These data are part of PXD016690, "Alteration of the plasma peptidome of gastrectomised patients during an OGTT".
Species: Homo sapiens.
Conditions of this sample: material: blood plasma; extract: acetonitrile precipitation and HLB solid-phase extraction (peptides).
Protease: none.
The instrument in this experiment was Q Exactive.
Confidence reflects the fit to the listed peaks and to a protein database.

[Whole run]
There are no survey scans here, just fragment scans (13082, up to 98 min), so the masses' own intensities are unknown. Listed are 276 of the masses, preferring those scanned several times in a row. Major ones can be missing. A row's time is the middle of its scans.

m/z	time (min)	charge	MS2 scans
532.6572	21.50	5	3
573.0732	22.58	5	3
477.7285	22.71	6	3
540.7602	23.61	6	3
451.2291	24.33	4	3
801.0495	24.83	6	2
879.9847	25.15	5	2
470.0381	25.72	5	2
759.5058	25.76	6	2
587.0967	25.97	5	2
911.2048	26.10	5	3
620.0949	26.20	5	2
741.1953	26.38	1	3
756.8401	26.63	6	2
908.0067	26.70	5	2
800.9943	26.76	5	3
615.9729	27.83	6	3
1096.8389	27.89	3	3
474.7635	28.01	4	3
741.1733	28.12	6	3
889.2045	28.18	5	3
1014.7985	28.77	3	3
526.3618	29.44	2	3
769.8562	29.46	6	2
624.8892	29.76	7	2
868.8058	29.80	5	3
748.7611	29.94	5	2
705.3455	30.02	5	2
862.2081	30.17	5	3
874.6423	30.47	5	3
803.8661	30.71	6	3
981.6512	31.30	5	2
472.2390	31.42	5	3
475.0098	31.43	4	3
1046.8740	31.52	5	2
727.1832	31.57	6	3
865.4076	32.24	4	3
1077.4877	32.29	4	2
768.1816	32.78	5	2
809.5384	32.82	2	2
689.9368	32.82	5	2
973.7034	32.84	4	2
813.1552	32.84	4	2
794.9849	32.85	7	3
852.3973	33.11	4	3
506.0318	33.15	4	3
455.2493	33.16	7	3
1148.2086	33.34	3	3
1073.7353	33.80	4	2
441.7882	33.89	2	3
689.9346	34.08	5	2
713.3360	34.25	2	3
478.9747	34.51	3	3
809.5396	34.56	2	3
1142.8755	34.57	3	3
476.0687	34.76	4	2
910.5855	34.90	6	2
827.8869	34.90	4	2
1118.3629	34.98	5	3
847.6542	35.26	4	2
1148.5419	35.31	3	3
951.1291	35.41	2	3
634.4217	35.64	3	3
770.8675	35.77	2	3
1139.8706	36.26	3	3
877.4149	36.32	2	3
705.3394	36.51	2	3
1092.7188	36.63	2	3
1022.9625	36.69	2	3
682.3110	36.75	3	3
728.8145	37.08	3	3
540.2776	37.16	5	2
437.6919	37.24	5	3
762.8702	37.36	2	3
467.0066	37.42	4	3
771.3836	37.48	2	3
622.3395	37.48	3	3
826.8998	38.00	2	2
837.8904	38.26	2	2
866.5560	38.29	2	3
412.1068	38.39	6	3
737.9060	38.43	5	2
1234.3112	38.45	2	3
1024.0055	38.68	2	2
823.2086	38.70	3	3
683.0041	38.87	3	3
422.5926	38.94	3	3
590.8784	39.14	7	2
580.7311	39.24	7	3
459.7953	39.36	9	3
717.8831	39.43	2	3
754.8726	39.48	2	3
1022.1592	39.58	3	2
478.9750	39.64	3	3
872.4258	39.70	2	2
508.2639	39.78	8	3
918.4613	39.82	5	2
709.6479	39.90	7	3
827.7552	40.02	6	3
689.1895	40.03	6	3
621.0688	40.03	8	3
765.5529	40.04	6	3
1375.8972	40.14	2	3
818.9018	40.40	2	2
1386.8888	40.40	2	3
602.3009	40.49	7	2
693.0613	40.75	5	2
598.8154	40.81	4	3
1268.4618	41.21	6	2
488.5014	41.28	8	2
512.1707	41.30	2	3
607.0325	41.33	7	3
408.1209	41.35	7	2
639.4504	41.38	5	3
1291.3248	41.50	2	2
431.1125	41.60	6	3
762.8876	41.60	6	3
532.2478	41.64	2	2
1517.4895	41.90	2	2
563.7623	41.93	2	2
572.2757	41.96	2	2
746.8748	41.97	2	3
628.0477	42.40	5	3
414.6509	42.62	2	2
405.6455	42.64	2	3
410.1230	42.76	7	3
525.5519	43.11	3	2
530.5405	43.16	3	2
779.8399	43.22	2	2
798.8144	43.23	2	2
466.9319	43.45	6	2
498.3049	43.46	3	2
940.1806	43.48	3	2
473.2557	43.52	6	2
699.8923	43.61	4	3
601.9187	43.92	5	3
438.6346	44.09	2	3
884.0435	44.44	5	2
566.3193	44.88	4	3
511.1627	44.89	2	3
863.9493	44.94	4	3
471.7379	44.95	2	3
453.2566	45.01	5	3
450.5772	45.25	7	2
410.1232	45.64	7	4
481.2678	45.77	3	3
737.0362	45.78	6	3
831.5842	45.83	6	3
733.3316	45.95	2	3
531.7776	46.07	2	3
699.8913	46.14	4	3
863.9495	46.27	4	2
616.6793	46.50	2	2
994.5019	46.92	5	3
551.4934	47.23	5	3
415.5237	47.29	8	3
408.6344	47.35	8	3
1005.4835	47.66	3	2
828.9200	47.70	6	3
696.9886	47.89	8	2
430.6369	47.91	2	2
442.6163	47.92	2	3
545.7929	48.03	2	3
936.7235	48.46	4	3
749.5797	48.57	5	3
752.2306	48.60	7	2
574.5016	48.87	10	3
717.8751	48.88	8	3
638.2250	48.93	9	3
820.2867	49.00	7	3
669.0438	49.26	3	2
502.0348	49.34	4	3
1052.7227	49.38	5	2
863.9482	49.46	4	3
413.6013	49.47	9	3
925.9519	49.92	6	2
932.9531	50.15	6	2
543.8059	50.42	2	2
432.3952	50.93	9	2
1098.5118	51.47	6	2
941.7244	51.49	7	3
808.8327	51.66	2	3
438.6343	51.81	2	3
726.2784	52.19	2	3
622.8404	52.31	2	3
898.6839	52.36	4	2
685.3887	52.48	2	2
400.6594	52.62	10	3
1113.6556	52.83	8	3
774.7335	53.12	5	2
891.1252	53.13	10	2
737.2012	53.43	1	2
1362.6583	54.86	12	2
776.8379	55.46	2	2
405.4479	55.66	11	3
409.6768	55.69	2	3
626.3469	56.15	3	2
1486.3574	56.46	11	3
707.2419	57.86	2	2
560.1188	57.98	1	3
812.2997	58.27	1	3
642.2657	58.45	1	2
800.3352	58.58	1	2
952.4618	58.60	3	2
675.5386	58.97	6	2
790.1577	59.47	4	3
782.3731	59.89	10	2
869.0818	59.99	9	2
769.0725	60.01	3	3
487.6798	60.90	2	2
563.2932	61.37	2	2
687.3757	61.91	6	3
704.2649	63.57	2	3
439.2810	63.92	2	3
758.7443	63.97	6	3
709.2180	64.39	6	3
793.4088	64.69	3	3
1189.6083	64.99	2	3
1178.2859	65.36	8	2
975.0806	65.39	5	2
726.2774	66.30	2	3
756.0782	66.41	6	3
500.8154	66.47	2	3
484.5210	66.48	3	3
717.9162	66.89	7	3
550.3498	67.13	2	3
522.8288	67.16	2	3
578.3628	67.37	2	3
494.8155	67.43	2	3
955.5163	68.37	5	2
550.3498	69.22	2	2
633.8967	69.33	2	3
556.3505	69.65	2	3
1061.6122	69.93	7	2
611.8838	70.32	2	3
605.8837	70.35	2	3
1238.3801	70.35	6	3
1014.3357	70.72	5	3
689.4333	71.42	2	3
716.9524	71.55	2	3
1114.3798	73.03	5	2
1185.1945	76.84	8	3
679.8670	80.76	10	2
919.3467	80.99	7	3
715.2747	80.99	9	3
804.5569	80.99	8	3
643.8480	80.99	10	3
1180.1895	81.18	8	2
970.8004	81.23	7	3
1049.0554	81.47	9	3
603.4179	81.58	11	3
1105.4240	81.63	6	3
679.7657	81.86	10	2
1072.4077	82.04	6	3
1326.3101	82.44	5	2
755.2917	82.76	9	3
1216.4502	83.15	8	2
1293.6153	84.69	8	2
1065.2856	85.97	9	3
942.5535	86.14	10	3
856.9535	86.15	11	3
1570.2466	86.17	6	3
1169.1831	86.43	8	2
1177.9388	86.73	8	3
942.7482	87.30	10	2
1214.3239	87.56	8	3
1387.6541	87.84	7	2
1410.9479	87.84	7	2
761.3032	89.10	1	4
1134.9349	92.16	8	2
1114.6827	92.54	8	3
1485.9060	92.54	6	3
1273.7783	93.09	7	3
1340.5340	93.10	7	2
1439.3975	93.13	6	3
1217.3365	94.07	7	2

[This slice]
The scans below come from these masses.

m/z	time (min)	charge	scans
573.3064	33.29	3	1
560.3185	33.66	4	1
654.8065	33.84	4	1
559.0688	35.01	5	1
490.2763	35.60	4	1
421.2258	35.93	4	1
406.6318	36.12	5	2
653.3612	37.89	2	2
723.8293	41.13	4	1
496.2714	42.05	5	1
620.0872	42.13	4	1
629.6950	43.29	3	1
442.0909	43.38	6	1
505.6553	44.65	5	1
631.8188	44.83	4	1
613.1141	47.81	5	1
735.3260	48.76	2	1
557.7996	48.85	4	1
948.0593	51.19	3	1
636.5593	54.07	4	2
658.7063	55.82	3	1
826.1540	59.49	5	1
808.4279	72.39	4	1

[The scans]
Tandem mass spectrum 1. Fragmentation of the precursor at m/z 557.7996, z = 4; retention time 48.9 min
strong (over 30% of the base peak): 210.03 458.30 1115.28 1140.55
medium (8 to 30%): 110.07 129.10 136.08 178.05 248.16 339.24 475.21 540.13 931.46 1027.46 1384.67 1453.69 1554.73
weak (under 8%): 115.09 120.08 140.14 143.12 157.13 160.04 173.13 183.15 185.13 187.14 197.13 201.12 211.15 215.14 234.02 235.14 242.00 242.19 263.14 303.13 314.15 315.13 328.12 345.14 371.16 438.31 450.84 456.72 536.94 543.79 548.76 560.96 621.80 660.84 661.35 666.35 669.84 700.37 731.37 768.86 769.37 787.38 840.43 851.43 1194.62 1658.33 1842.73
Peptide call: GRTC[Carbamidomethyl]PKPDDLPFSTVVPLKT
ID confidence: fairly high, 90%
Peak annotations: {"248.16": "y2", "458.30": "y4", "475.21": "b4", "700.37": "b6", "456.72": "b8^2", "1027.46": "b9", "1140.55": "b10", "1384.67": "b12", "1453.69": "b13-H2O", "1554.73": "b14-H2O", "328.12": "internal PDD", "339.24": "internal PLK", "438.31": "internal VPLK", "666.35": "internal PKPDDL", "120.08": "immonium F"}

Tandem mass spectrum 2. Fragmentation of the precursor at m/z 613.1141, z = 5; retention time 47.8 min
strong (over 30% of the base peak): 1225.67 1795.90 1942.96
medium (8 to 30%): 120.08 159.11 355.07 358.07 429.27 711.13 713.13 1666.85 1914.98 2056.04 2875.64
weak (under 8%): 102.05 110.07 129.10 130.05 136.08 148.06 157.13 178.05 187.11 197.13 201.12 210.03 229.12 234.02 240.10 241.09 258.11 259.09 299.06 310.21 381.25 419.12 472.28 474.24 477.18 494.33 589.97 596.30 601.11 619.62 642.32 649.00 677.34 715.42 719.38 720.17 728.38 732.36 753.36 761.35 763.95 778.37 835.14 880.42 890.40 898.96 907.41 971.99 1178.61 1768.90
Peptide call: AIDKC[Carbamidomethyl]WKIRHFPNEFIVETKIC[Carbamidomethyl]QE
ID confidence: fairly high, 90%
Peak annotations: {"148.06": "y1", "778.37": "y6", "907.41": "y7", "728.38": "b11^2", "1666.85": "b13", "1795.90": "b14", "1942.96": "b15", "971.99": "b15^2", "2056.04": "b16", "130.05": "y1-H2O", "258.11": "y2-H2O", "259.09": "y2-NH3", "419.12": "y3-NH3", "761.35": "y6-NH3", "719.38": "b11-H2O^2", "157.13": "a2", "1914.98": "a15", "201.12": "internal ID-CO", "229.12": "internal ID", "472.28": "internal ETKI", "102.05": "immonium E", "110.07": "immonium H", "120.08": "immonium F"}

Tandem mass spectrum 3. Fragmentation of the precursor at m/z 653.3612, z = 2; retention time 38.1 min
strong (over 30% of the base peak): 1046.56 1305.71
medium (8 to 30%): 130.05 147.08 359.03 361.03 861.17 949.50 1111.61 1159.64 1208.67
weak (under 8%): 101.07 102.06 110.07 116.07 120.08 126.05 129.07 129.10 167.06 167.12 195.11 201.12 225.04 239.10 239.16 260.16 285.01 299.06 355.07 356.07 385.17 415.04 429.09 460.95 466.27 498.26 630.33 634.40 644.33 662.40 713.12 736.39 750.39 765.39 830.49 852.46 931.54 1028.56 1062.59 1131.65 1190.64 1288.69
Peptide call: PPPRTLPATDLQ
ID confidence: high, 99%
Peak annotations: {"147.08": "y1", "260.16": "y2", "644.33": "y6", "1111.61": "y10", "1208.67": "y11", "195.11": "b2", "662.40": "b6", "830.49": "b8", "931.54": "b9", "466.27": "b9^2", "1046.56": "b10", "1159.64": "b11", "129.07": "y1-H2O", "130.05": "y1-NH3", "1190.64": "y11-H2O", "1028.56": "b10-H2O", "167.12": "a2", "1131.65": "a11", "1305.71": "precursor", "385.17": "internal PATD", "498.26": "internal PATDL", "101.07": "immonium Q"}

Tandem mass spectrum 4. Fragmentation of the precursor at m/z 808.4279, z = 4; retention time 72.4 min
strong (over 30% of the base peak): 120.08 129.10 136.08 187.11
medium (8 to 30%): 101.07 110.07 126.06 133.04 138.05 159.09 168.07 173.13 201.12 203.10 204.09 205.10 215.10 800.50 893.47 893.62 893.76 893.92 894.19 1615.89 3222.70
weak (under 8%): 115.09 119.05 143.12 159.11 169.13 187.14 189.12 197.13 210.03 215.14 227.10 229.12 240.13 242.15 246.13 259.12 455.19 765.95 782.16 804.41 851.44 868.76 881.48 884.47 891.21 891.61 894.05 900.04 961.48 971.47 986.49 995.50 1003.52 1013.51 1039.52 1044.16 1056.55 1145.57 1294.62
Peptide call: no peptide assigned

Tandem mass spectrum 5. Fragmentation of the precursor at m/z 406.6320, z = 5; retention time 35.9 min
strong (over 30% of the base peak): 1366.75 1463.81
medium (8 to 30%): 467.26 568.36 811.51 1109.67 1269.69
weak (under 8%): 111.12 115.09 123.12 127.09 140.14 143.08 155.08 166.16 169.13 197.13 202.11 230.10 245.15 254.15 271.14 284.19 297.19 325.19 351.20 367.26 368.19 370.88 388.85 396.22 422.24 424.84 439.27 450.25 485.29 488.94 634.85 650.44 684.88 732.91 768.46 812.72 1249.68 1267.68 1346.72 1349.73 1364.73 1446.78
Peptide call: AAAGPVVPPC[Carbamidomethyl]PGRIRHFKV
ID confidence: high, 99%
Peak annotations: {"197.13": "y3^2", "1109.67": "y9", "1269.69": "y10", "1366.75": "y11", "1463.81": "y12", "143.08": "b2", "271.14": "b4", "368.19": "b5", "467.26": "b6", "1349.73": "y11-NH3", "1446.78": "y12-NH3", "115.09": "a2", "439.27": "a6", "127.09": "internal GP-CO", "155.08": "internal GP", "254.15": "internal GPV", "325.19": "internal AGPV"}

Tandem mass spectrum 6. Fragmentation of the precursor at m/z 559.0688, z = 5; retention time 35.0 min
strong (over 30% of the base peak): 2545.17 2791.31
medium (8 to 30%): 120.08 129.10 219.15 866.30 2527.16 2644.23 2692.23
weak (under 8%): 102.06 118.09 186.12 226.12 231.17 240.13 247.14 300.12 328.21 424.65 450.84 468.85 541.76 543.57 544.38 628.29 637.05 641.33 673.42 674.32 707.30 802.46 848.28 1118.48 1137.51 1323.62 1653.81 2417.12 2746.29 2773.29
Peptide call: FVEKC[Carbamidomethyl]C[Carbamidomethyl]KADDKETC[Carbamidomethyl]FAEEGKKLV
ID confidence: fairly high, 90%
Peak annotations: {"118.09": "y1", "231.17": "y2", "544.38": "y5", "673.42": "y6", "802.46": "y7", "641.33": "y11^2", "1653.81": "y14", "2545.17": "y21", "2644.23": "y22", "247.14": "b2", "328.21": "y6-H2O^2", "2527.16": "y21-H2O", "219.15": "a2", "2791.31": "precursor", "186.12": "internal GK", "102.06": "immonium E", "120.08": "immonium F"}

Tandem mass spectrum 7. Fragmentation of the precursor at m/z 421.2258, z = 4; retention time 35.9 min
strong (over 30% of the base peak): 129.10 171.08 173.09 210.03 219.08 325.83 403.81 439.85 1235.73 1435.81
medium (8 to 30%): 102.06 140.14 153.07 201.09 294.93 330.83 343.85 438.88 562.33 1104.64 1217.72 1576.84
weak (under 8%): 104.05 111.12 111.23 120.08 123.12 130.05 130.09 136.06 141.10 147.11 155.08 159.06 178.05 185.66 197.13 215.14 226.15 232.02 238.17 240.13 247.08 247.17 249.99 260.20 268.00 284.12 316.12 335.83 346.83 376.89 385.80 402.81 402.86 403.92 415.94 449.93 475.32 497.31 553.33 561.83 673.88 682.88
Peptide call: DMAEIEKFDKSKLK
ID confidence: high, 99%
Peak annotations: {"147.11": "y1", "260.20": "y2", "475.32": "y4", "238.17": "y4^2", "497.31": "y8^2", "561.83": "y9^2", "1235.73": "y10", "1435.81": "y12", "247.08": "b2", "129.10": "y1-H2O", "130.09": "y1-NH3", "1104.64": "y9-H2O", "1217.72": "y10-H2O", "673.88": "y11-H2O^2", "219.08": "a2", "102.06": "immonium E", "104.05": "immonium M", "120.08": "immonium F"}

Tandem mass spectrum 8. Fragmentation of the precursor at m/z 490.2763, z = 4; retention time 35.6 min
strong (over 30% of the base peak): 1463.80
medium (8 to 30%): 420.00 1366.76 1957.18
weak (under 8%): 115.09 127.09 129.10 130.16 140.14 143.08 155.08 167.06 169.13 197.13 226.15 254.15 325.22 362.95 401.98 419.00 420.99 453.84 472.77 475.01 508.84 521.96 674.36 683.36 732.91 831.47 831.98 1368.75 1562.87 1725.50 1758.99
Relative to scan 5, this peptide measures about 71.05 Da lighter. Shared peaks include that scan's b2, y3^2, y11 and y12.
Peptide call: AAGPVVPPC[Carbamidomethyl]PGRIRHFKV
ID confidence: fairly high, 90%
Peak annotations: {"197.13": "y3^2", "1366.76": "y11", "1463.80": "y12", "1562.87": "y13", "1758.99": "y15", "143.08": "b2", "115.09": "a2", "127.09": "internal GP-CO", "155.08": "internal GP", "254.15": "internal GPV"}

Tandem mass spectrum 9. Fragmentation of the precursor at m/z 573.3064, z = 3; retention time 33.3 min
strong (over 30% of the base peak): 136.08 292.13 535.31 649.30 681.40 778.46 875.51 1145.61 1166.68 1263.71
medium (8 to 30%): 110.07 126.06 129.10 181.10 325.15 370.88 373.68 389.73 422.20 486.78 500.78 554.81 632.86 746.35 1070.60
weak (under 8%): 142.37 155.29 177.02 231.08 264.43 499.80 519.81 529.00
Peptide call: YQYPPPPPPPPPSRK
ID confidence: high, 99%
Peak annotations: {"681.40": "y6", "778.46": "y7", "389.73": "y7^2", "875.51": "y8", "486.78": "y9^2", "535.31": "y10^2", "1263.71": "y12", "292.13": "b2", "649.30": "b5", "746.35": "b6", "129.10": "y1-H2O", "136.08": "immonium Y"}

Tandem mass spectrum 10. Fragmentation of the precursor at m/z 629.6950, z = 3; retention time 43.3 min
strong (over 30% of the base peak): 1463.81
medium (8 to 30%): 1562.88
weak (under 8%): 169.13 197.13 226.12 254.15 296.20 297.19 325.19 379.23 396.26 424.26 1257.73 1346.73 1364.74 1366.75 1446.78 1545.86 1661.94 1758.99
Compared with scan 8, the neutral mass is about 71.01 Da lighter. The peaks in common include that scan's y3^2, y11, y12, y13 and y15.
Peptide call: AGPVVPPC[Carbamidomethyl]PGRIRHFKV
ID confidence: fairly high, 90%
Peak annotations: {"197.13": "y3^2", "1366.75": "y11", "1463.81": "y12", "1562.88": "y13", "1661.94": "y14", "1758.99": "y15", "226.12": "b3", "325.19": "b4", "424.26": "b5", "1446.78": "y12-NH3", "1545.86": "y13-NH3", "297.19": "a4", "396.26": "a5", "254.15": "internal GPV", "296.20": "internal PVV"}

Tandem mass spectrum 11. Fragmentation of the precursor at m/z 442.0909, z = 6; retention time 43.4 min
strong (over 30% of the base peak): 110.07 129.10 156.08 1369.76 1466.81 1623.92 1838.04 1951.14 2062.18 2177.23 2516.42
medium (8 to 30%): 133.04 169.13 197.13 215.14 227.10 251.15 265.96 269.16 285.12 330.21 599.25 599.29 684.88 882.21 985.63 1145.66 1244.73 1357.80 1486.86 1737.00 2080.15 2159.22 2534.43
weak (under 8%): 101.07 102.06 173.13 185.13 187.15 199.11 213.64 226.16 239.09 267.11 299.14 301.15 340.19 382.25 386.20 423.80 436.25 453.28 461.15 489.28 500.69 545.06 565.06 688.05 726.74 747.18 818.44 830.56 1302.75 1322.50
Peptide call: IKQTPELTLHEIVC[Carbamidomethyl]PKKLHILH
ID confidence: high, 99%
Peak annotations: {"156.08": "y1", "269.16": "y2", "382.25": "y3", "985.63": "y8", "1145.66": "y9", "1244.73": "y10", "1357.80": "y11", "453.28": "y11^3", "1486.86": "y12", "1623.92": "y13", "1737.00": "y14", "1838.04": "y15", "1951.14": "y16", "2080.15": "y17", "2177.23": "y18", "2534.43": "y21", "251.15": "y2-H2O", "2062.18": "y17-H2O", "2159.22": "y18-H2O", "2516.42": "y21-H2O", "340.19": "b6-H2O^2", "187.15": "internal LT-CO", "197.13": "internal LT-H2O", "199.11": "internal TP", "215.14": "internal LT", "226.16": "internal PK", "227.10": "internal PE", "267.11": "internal HE", "101.07": "immonium Q", "102.06": "immonium E", "110.07": "immonium H", "133.04": "immonium C(cam)"}

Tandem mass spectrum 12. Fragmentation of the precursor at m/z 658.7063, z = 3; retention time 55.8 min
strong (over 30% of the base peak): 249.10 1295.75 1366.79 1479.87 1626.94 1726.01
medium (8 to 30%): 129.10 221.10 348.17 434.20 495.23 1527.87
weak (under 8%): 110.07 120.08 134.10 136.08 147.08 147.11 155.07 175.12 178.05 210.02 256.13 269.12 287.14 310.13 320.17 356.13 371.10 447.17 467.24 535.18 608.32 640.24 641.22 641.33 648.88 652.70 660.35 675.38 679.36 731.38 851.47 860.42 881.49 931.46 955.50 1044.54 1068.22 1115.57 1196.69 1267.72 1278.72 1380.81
Peptide call: [Gln->pyro-Glu]-QHVFLAPQQARSLLQRV
ID confidence: fairly high, 90%
Peak annotations: {"1295.75": "y11", "1366.79": "y12", "1479.87": "y13", "1626.94": "y14", "1726.01": "y15", "249.10": "b2", "348.17": "b3", "495.23": "b4", "608.32": "b5", "679.36": "b6", "1278.72": "y11-NH3", "675.38": "y12-NH3^2", "221.10": "a2", "320.17": "a3", "467.24": "a4", "652.70": "precursor-H2O^3", "110.07": "immonium H", "120.08": "immonium F"}

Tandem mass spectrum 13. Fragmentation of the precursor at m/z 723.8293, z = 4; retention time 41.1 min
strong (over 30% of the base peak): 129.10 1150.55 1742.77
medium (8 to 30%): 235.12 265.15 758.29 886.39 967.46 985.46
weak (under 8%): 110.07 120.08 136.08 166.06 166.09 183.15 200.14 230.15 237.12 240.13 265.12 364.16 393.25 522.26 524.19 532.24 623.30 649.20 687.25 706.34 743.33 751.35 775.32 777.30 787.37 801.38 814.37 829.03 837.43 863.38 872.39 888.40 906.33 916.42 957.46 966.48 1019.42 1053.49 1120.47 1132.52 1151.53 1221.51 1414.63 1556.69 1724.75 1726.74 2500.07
Peptide call: KTYETTLEKC[Carbamidomethyl]C[Carbamidomethyl]AAADPHEC[Carbamidomethyl]YAKVF
ID confidence: high, 99%
Peak annotations: {"166.09": "y1", "265.15": "y2", "393.25": "y3", "787.37": "y6", "916.42": "y7", "1053.49": "y8", "1150.55": "y9", "888.40": "y22^3", "230.15": "b2", "522.26": "b4", "623.30": "b5", "837.43": "b7", "966.48": "b8", "1414.63": "b11", "743.33": "b12^2", "1556.69": "b13", "814.37": "b14^2", "1742.77": "b15", "2500.07": "b21", "1132.52": "y9-H2O", "1019.42": "y17-H2O^2", "706.34": "b6-H2O", "1724.75": "b15-H2O", "863.38": "b15-NH3^2", "200.14": "internal AK", "235.12": "internal PH", "237.12": "internal TY-CO", "265.12": "internal TY", "364.16": "internal PHE", "687.25": "internal PHEC[Carbamidomethyl]Y", "758.29": "internal PHEC[Carbamidomethyl]YA", "110.07": "immonium H", "120.08": "immonium F", "136.08": "immonium Y"}

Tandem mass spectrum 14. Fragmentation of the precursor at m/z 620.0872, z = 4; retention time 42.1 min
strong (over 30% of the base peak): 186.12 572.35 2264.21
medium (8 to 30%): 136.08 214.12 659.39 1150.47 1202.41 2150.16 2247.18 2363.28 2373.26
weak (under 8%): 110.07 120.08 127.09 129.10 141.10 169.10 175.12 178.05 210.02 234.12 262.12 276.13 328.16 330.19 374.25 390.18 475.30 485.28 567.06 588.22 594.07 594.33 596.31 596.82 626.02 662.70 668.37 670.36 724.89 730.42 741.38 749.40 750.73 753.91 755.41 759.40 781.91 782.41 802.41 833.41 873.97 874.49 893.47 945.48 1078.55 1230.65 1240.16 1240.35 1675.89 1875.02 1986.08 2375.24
Peptide call: NVNFQKAINEKLGQYASPTAKR
ID confidence: high, 99%
Peak annotations: {"175.12": "y1", "374.25": "y3", "475.30": "y4", "572.35": "y5", "659.39": "y6", "330.19": "y6^2", "730.42": "y7", "893.47": "y8", "1078.55": "y10", "724.89": "y13^2", "781.91": "y14^2", "1675.89": "y15", "873.97": "y16^2", "1875.02": "y17", "668.37": "y18^3", "2150.16": "y19", "2264.21": "y20", "755.41": "y20^3", "2363.28": "y21", "214.12": "b2", "328.16": "b3", "802.41": "b7", "1986.08": "y18-NH3", "2247.18": "y20-NH3", "186.12": "a2", "234.12": "internal NF-CO", "262.12": "internal NF", "276.13": "internal FQ", "390.18": "internal NFQ", "120.08": "immonium F", "136.08": "immonium Y"}

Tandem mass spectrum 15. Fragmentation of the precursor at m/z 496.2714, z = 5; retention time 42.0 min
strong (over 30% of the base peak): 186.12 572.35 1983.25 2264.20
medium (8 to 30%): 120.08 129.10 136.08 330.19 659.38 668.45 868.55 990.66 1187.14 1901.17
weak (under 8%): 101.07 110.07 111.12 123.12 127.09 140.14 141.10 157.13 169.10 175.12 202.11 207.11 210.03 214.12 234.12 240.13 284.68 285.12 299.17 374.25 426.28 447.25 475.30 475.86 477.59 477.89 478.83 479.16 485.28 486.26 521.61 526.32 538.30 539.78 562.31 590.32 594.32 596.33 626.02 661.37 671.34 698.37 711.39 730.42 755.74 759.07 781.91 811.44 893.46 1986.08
The same neutral mass as scan 14, at another charge and at about the same time. The peaks in common include that scan's y3, y4, y5, y6, y6^2, y7, y14^2 and y20.
Peptide call: NVNFQKAINEKLGQYASPTAKR
ID confidence: high, 99%
Peak annotations: {"175.12": "y1", "374.25": "y3", "475.30": "y4", "572.35": "y5", "659.38": "y6", "330.19": "y6^2", "730.42": "y7", "447.25": "y8^2", "539.78": "y10^2", "596.33": "y11^2", "781.91": "y14^2", "521.61": "y14^3", "2264.20": "y20", "214.12": "b2", "1986.08": "y18-NH3", "186.12": "a2", "299.17": "internal AIN", "101.07": "immonium Q", "120.08": "immonium F", "136.08": "immonium Y"}

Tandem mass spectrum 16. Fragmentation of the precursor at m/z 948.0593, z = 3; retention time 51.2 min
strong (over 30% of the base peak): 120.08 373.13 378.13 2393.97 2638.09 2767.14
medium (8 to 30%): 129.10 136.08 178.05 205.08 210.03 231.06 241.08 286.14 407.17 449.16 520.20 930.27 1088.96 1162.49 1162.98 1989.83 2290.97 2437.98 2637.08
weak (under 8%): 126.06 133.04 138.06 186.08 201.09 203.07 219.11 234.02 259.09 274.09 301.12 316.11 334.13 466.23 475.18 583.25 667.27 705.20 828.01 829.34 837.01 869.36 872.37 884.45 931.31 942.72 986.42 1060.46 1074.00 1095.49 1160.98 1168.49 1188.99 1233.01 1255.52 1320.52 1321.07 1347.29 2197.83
Peptide call: DDFAAFVEKC[Carbamidomethyl]C[Carbamidomethyl]KADDKETC[Carbamidomethyl]FAEEG
ID confidence: fairly high, 90%
Peak annotations: {"205.08": "y2", "334.13": "y3", "2393.97": "y20", "1233.01": "y21^2", "231.06": "b2", "378.13": "b3", "449.16": "b4", "520.20": "b5", "667.27": "b6", "829.34": "b14^2", "2290.97": "b19", "2437.98": "b20", "2638.09": "b22", "2767.14": "b23", "316.11": "y3-H2O", "1188.99": "y20-NH3^2", "583.25": "b10-H2O^2", "203.07": "a2", "201.09": "internal AE", "219.11": "internal FA", "241.08": "internal EE-H2O", "259.09": "internal EE", "120.08": "immonium F", "133.04": "immonium C(cam)"}

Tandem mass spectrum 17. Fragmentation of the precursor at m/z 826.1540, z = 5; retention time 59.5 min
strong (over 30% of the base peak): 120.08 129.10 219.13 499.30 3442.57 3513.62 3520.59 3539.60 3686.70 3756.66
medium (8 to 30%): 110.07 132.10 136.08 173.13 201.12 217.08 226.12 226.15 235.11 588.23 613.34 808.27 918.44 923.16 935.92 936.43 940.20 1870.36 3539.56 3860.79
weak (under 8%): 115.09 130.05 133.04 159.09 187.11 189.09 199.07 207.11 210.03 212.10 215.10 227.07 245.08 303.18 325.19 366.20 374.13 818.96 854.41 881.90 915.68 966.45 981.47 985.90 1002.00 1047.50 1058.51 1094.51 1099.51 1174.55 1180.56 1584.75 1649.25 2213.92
Peptide call: not identified

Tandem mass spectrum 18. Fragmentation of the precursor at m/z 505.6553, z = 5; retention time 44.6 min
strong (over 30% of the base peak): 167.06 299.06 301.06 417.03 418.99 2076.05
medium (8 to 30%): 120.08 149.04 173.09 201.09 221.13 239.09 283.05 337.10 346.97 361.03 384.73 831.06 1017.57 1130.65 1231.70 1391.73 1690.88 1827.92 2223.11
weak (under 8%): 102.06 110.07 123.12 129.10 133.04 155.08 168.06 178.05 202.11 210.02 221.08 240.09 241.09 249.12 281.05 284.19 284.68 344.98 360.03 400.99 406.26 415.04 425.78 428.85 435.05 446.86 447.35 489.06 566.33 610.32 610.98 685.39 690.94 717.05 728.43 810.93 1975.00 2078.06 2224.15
Peptide call: AETFTFHADIC[Carbamidomethyl]TLSEKERQIK
ID confidence: high, 99%
Peak annotations: {"1017.57": "y8", "1130.65": "y9", "1231.70": "y10", "1391.73": "y11", "1690.88": "y14", "1827.92": "y15", "1975.00": "y16", "2076.05": "y17", "2223.11": "y18", "201.09": "b2", "129.10": "y1-H2O", "173.09": "a2", "102.06": "immonium E", "110.07": "immonium H", "120.08": "immonium F", "133.04": "immonium C(cam)"}

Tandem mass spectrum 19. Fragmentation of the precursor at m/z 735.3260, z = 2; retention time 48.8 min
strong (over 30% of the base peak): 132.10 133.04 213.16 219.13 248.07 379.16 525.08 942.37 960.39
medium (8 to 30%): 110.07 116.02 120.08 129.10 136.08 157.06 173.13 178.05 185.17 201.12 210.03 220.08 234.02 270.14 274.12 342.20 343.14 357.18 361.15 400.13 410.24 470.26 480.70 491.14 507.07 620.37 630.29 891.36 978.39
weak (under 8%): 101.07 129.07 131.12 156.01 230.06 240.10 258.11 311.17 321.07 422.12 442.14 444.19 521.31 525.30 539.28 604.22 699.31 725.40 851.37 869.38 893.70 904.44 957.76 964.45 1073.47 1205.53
Peptide call: IVEQC[Carbamidomethyl]C[Carbamidomethyl]TSIC[Carbamidomethyl]SL
ID confidence: high, 99%
Peak annotations: {"132.10": "y1", "219.13": "y2", "379.16": "y3", "213.16": "b2", "342.20": "b3", "470.26": "b4", "630.29": "b5", "891.36": "b7", "201.12": "y2-H2O", "361.15": "y3-H2O", "960.39": "b8-H2O", "1073.47": "b9-H2O", "185.17": "a2", "220.08": "internal C[Carbamidomethyl]S-CO", "230.06": "internal C[Carbamidomethyl]S-H2O", "240.10": "internal EQ-H2O", "248.07": "internal C[Carbamidomethyl]S", "258.11": "internal EQ", "274.12": "internal IC[Carbamidomethyl]", "321.07": "internal C[Carbamidomethyl]C[Carbamidomethyl]", "357.18": "internal VEQ", "422.12": "internal C[Carbamidomethyl]C[Carbamidomethyl]T", "101.07": "immonium Q", "133.04": "immonium C(cam)"}

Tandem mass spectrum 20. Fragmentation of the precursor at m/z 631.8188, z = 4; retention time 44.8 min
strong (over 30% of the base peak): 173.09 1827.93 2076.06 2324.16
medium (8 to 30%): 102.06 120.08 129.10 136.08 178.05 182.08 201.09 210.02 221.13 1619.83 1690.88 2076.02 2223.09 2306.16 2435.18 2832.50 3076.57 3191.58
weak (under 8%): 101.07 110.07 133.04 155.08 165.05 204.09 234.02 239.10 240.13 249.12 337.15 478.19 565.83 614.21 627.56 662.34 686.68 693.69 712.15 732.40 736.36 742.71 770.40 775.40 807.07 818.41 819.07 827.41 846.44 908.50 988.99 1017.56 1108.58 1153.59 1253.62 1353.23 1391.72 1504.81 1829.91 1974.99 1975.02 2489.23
Same neutral mass as scan 18, at another charge and at about the same time. Shared peaks include that scan's b2, y8, y11, y14, y15, y16, y17 and y18.
Peptide call: AETFTFHADIC[Carbamidomethyl]TLSEKERQIK
ID confidence: high, 99%
Peak annotations: {"1017.56": "y8", "565.83": "y9^2", "1391.72": "y11", "1504.81": "y12", "1619.83": "y13", "1690.88": "y14", "1827.93": "y15", "1975.02": "y16", "2076.06": "y17", "2223.09": "y18", "2324.16": "y19", "775.40": "y19^3", "818.41": "y20^3", "201.09": "b2", "129.10": "y1-H2O", "2306.16": "y19-H2O", "1153.59": "y19-H2O^2", "2435.18": "y20-H2O", "173.09": "a2", "627.56": "precursor-NH3^4", "221.13": "internal TF-CO", "249.12": "internal TF", "101.07": "immonium Q", "102.06": "immonium E", "110.07": "immonium H", "120.08": "immonium F", "133.04": "immonium C(cam)"}

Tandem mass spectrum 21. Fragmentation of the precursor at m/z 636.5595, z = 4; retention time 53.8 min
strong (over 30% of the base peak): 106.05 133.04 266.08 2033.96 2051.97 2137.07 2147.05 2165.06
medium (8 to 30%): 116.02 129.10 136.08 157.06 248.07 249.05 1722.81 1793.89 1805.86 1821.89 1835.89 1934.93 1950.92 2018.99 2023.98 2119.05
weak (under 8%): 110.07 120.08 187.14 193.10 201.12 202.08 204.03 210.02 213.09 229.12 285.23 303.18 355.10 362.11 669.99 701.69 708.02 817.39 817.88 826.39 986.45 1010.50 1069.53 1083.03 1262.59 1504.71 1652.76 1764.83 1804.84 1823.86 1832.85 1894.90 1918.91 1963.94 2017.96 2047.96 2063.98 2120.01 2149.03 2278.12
Peptide call: SNC[Carbamidomethyl]FAIRHFENKFAVETLIC[Carbamidomethyl]S
ID confidence: high, 99%
Peak annotations: {"106.05": "y1", "266.08": "y2", "202.08": "b2", "362.11": "b3", "1504.71": "b12", "826.39": "b13^2", "1722.81": "b14", "1821.89": "b15", "1950.92": "b16", "2051.97": "b17", "2165.06": "b18", "1083.03": "b18^2", "248.07": "y2-H2O", "817.39": "b13-H2O^2", "817.88": "b13-NH3^2", "2033.96": "b17-H2O", "2147.05": "b18-H2O", "1793.89": "a15", "2023.98": "a17", "2137.07": "a18", "201.12": "internal VE-CO", "229.12": "internal VE", "110.07": "immonium H", "120.08": "immonium F", "133.04": "immonium C(cam)"}

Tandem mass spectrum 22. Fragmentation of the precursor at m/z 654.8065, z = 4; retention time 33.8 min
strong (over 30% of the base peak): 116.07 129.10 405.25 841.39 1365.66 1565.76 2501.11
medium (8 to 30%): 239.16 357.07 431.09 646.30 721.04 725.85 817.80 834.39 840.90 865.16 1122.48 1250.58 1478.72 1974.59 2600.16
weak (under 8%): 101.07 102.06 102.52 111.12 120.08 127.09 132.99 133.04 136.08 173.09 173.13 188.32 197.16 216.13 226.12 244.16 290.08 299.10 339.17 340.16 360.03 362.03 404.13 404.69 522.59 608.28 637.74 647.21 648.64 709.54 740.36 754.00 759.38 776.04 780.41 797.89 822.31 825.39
Peptide call: KYIC[Carbamidomethyl]ENQDSISSKLKEC[Carbamidomethyl]C[Carbamidomethyl]EKP
ID confidence: fairly high, 90%
Peak annotations: {"116.07": "y1", "244.16": "y2", "822.31": "y6", "1365.66": "y11", "1478.72": "y12", "1565.76": "y13", "522.59": "y13^3", "840.90": "y14^2", "405.25": "b3", "404.69": "b6^2", "2501.11": "b20", "834.39": "b20^3", "825.39": "b14-NH3^2", "216.13": "internal SK", "404.13": "internal C[Carbamidomethyl]EN", "101.07": "immonium Q", "102.06": "immonium E", "133.04": "immonium C(cam)", "136.08": "immonium Y", "841.39": "y14^2+i"}

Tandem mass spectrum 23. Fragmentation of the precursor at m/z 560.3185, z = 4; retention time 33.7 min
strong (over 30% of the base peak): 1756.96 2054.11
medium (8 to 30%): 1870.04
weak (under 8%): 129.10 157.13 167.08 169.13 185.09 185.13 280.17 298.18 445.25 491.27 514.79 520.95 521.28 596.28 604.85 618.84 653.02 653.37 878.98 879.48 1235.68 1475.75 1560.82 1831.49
Peptide call: ALPSLPVGSHAKVSSPQPRGPR
ID confidence: fairly high, 90%
Peak annotations: {"491.27": "y9^2", "604.85": "y11^2", "1560.82": "y15", "520.95": "y15^3", "1756.96": "y17", "878.98": "y17^2", "1870.04": "y18", "653.02": "y19^3", "2054.11": "y20", "185.13": "b2", "157.13": "a2", "167.08": "internal PS-H2O", "185.09": "internal PS", "280.17": "internal LPS-H2O", "298.18": "internal LPS"}

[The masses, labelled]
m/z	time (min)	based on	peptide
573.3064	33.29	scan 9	YQYPPPPPPPPPSRK
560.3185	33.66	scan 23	ALPSLPVGSHAKVSSPQPRGPR
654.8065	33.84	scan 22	KYIC[Carbamidomethyl]ENQDSISSKLKEC[Carbamidomethyl]C[Carbamidomethyl]EKP
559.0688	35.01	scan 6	FVEKC[Carbamidomethyl]C[Carbamidomethyl]KADDKETC[Carbamidomethyl]FAEEGKKLV
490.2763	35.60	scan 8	AAGPVVPPC[Carbamidomethyl]PGRIRHFKV
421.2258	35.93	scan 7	DMAEIEKFDKSKLK
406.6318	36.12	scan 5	AAAGPVVPPC[Carbamidomethyl]PGRIRHFKV
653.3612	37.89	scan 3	PPPRTLPATDLQ
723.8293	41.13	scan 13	KTYETTLEKC[Carbamidomethyl]C[Carbamidomethyl]AAADPHEC[Carbamidomethyl]YAKVF
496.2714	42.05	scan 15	NVNFQKAINEKLGQYASPTAKR
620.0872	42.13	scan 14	NVNFQKAINEKLGQYASPTAKR
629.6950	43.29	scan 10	AGPVVPPC[Carbamidomethyl]PGRIRHFKV
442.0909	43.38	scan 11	IKQTPELTLHEIVC[Carbamidomethyl]PKKLHILH
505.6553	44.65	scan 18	AETFTFHADIC[Carbamidomethyl]TLSEKERQIK
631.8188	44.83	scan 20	AETFTFHADIC[Carbamidomethyl]TLSEKERQIK
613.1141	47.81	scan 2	AIDKC[Carbamidomethyl]WKIRHFPNEFIVETKIC[Carbamidomethyl]QE
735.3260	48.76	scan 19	IVEQC[Carbamidomethyl]C[Carbamidomethyl]TSIC[Carbamidomethyl]SL
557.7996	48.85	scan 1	GRTC[Carbamidomethyl]PKPDDLPFSTVVPLKT
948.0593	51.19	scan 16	DDFAAFVEKC[Carbamidomethyl]C[Carbamidomethyl]KADDKETC[Carbamidomethyl]FAEEG
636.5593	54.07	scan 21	SNC[Carbamidomethyl]FAIRHFENKFAVETLIC[Carbamidomethyl]S
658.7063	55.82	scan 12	[Gln->pyro-Glu]-QHVFLAPQQARSLLQRV
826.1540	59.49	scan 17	no label
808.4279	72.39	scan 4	no label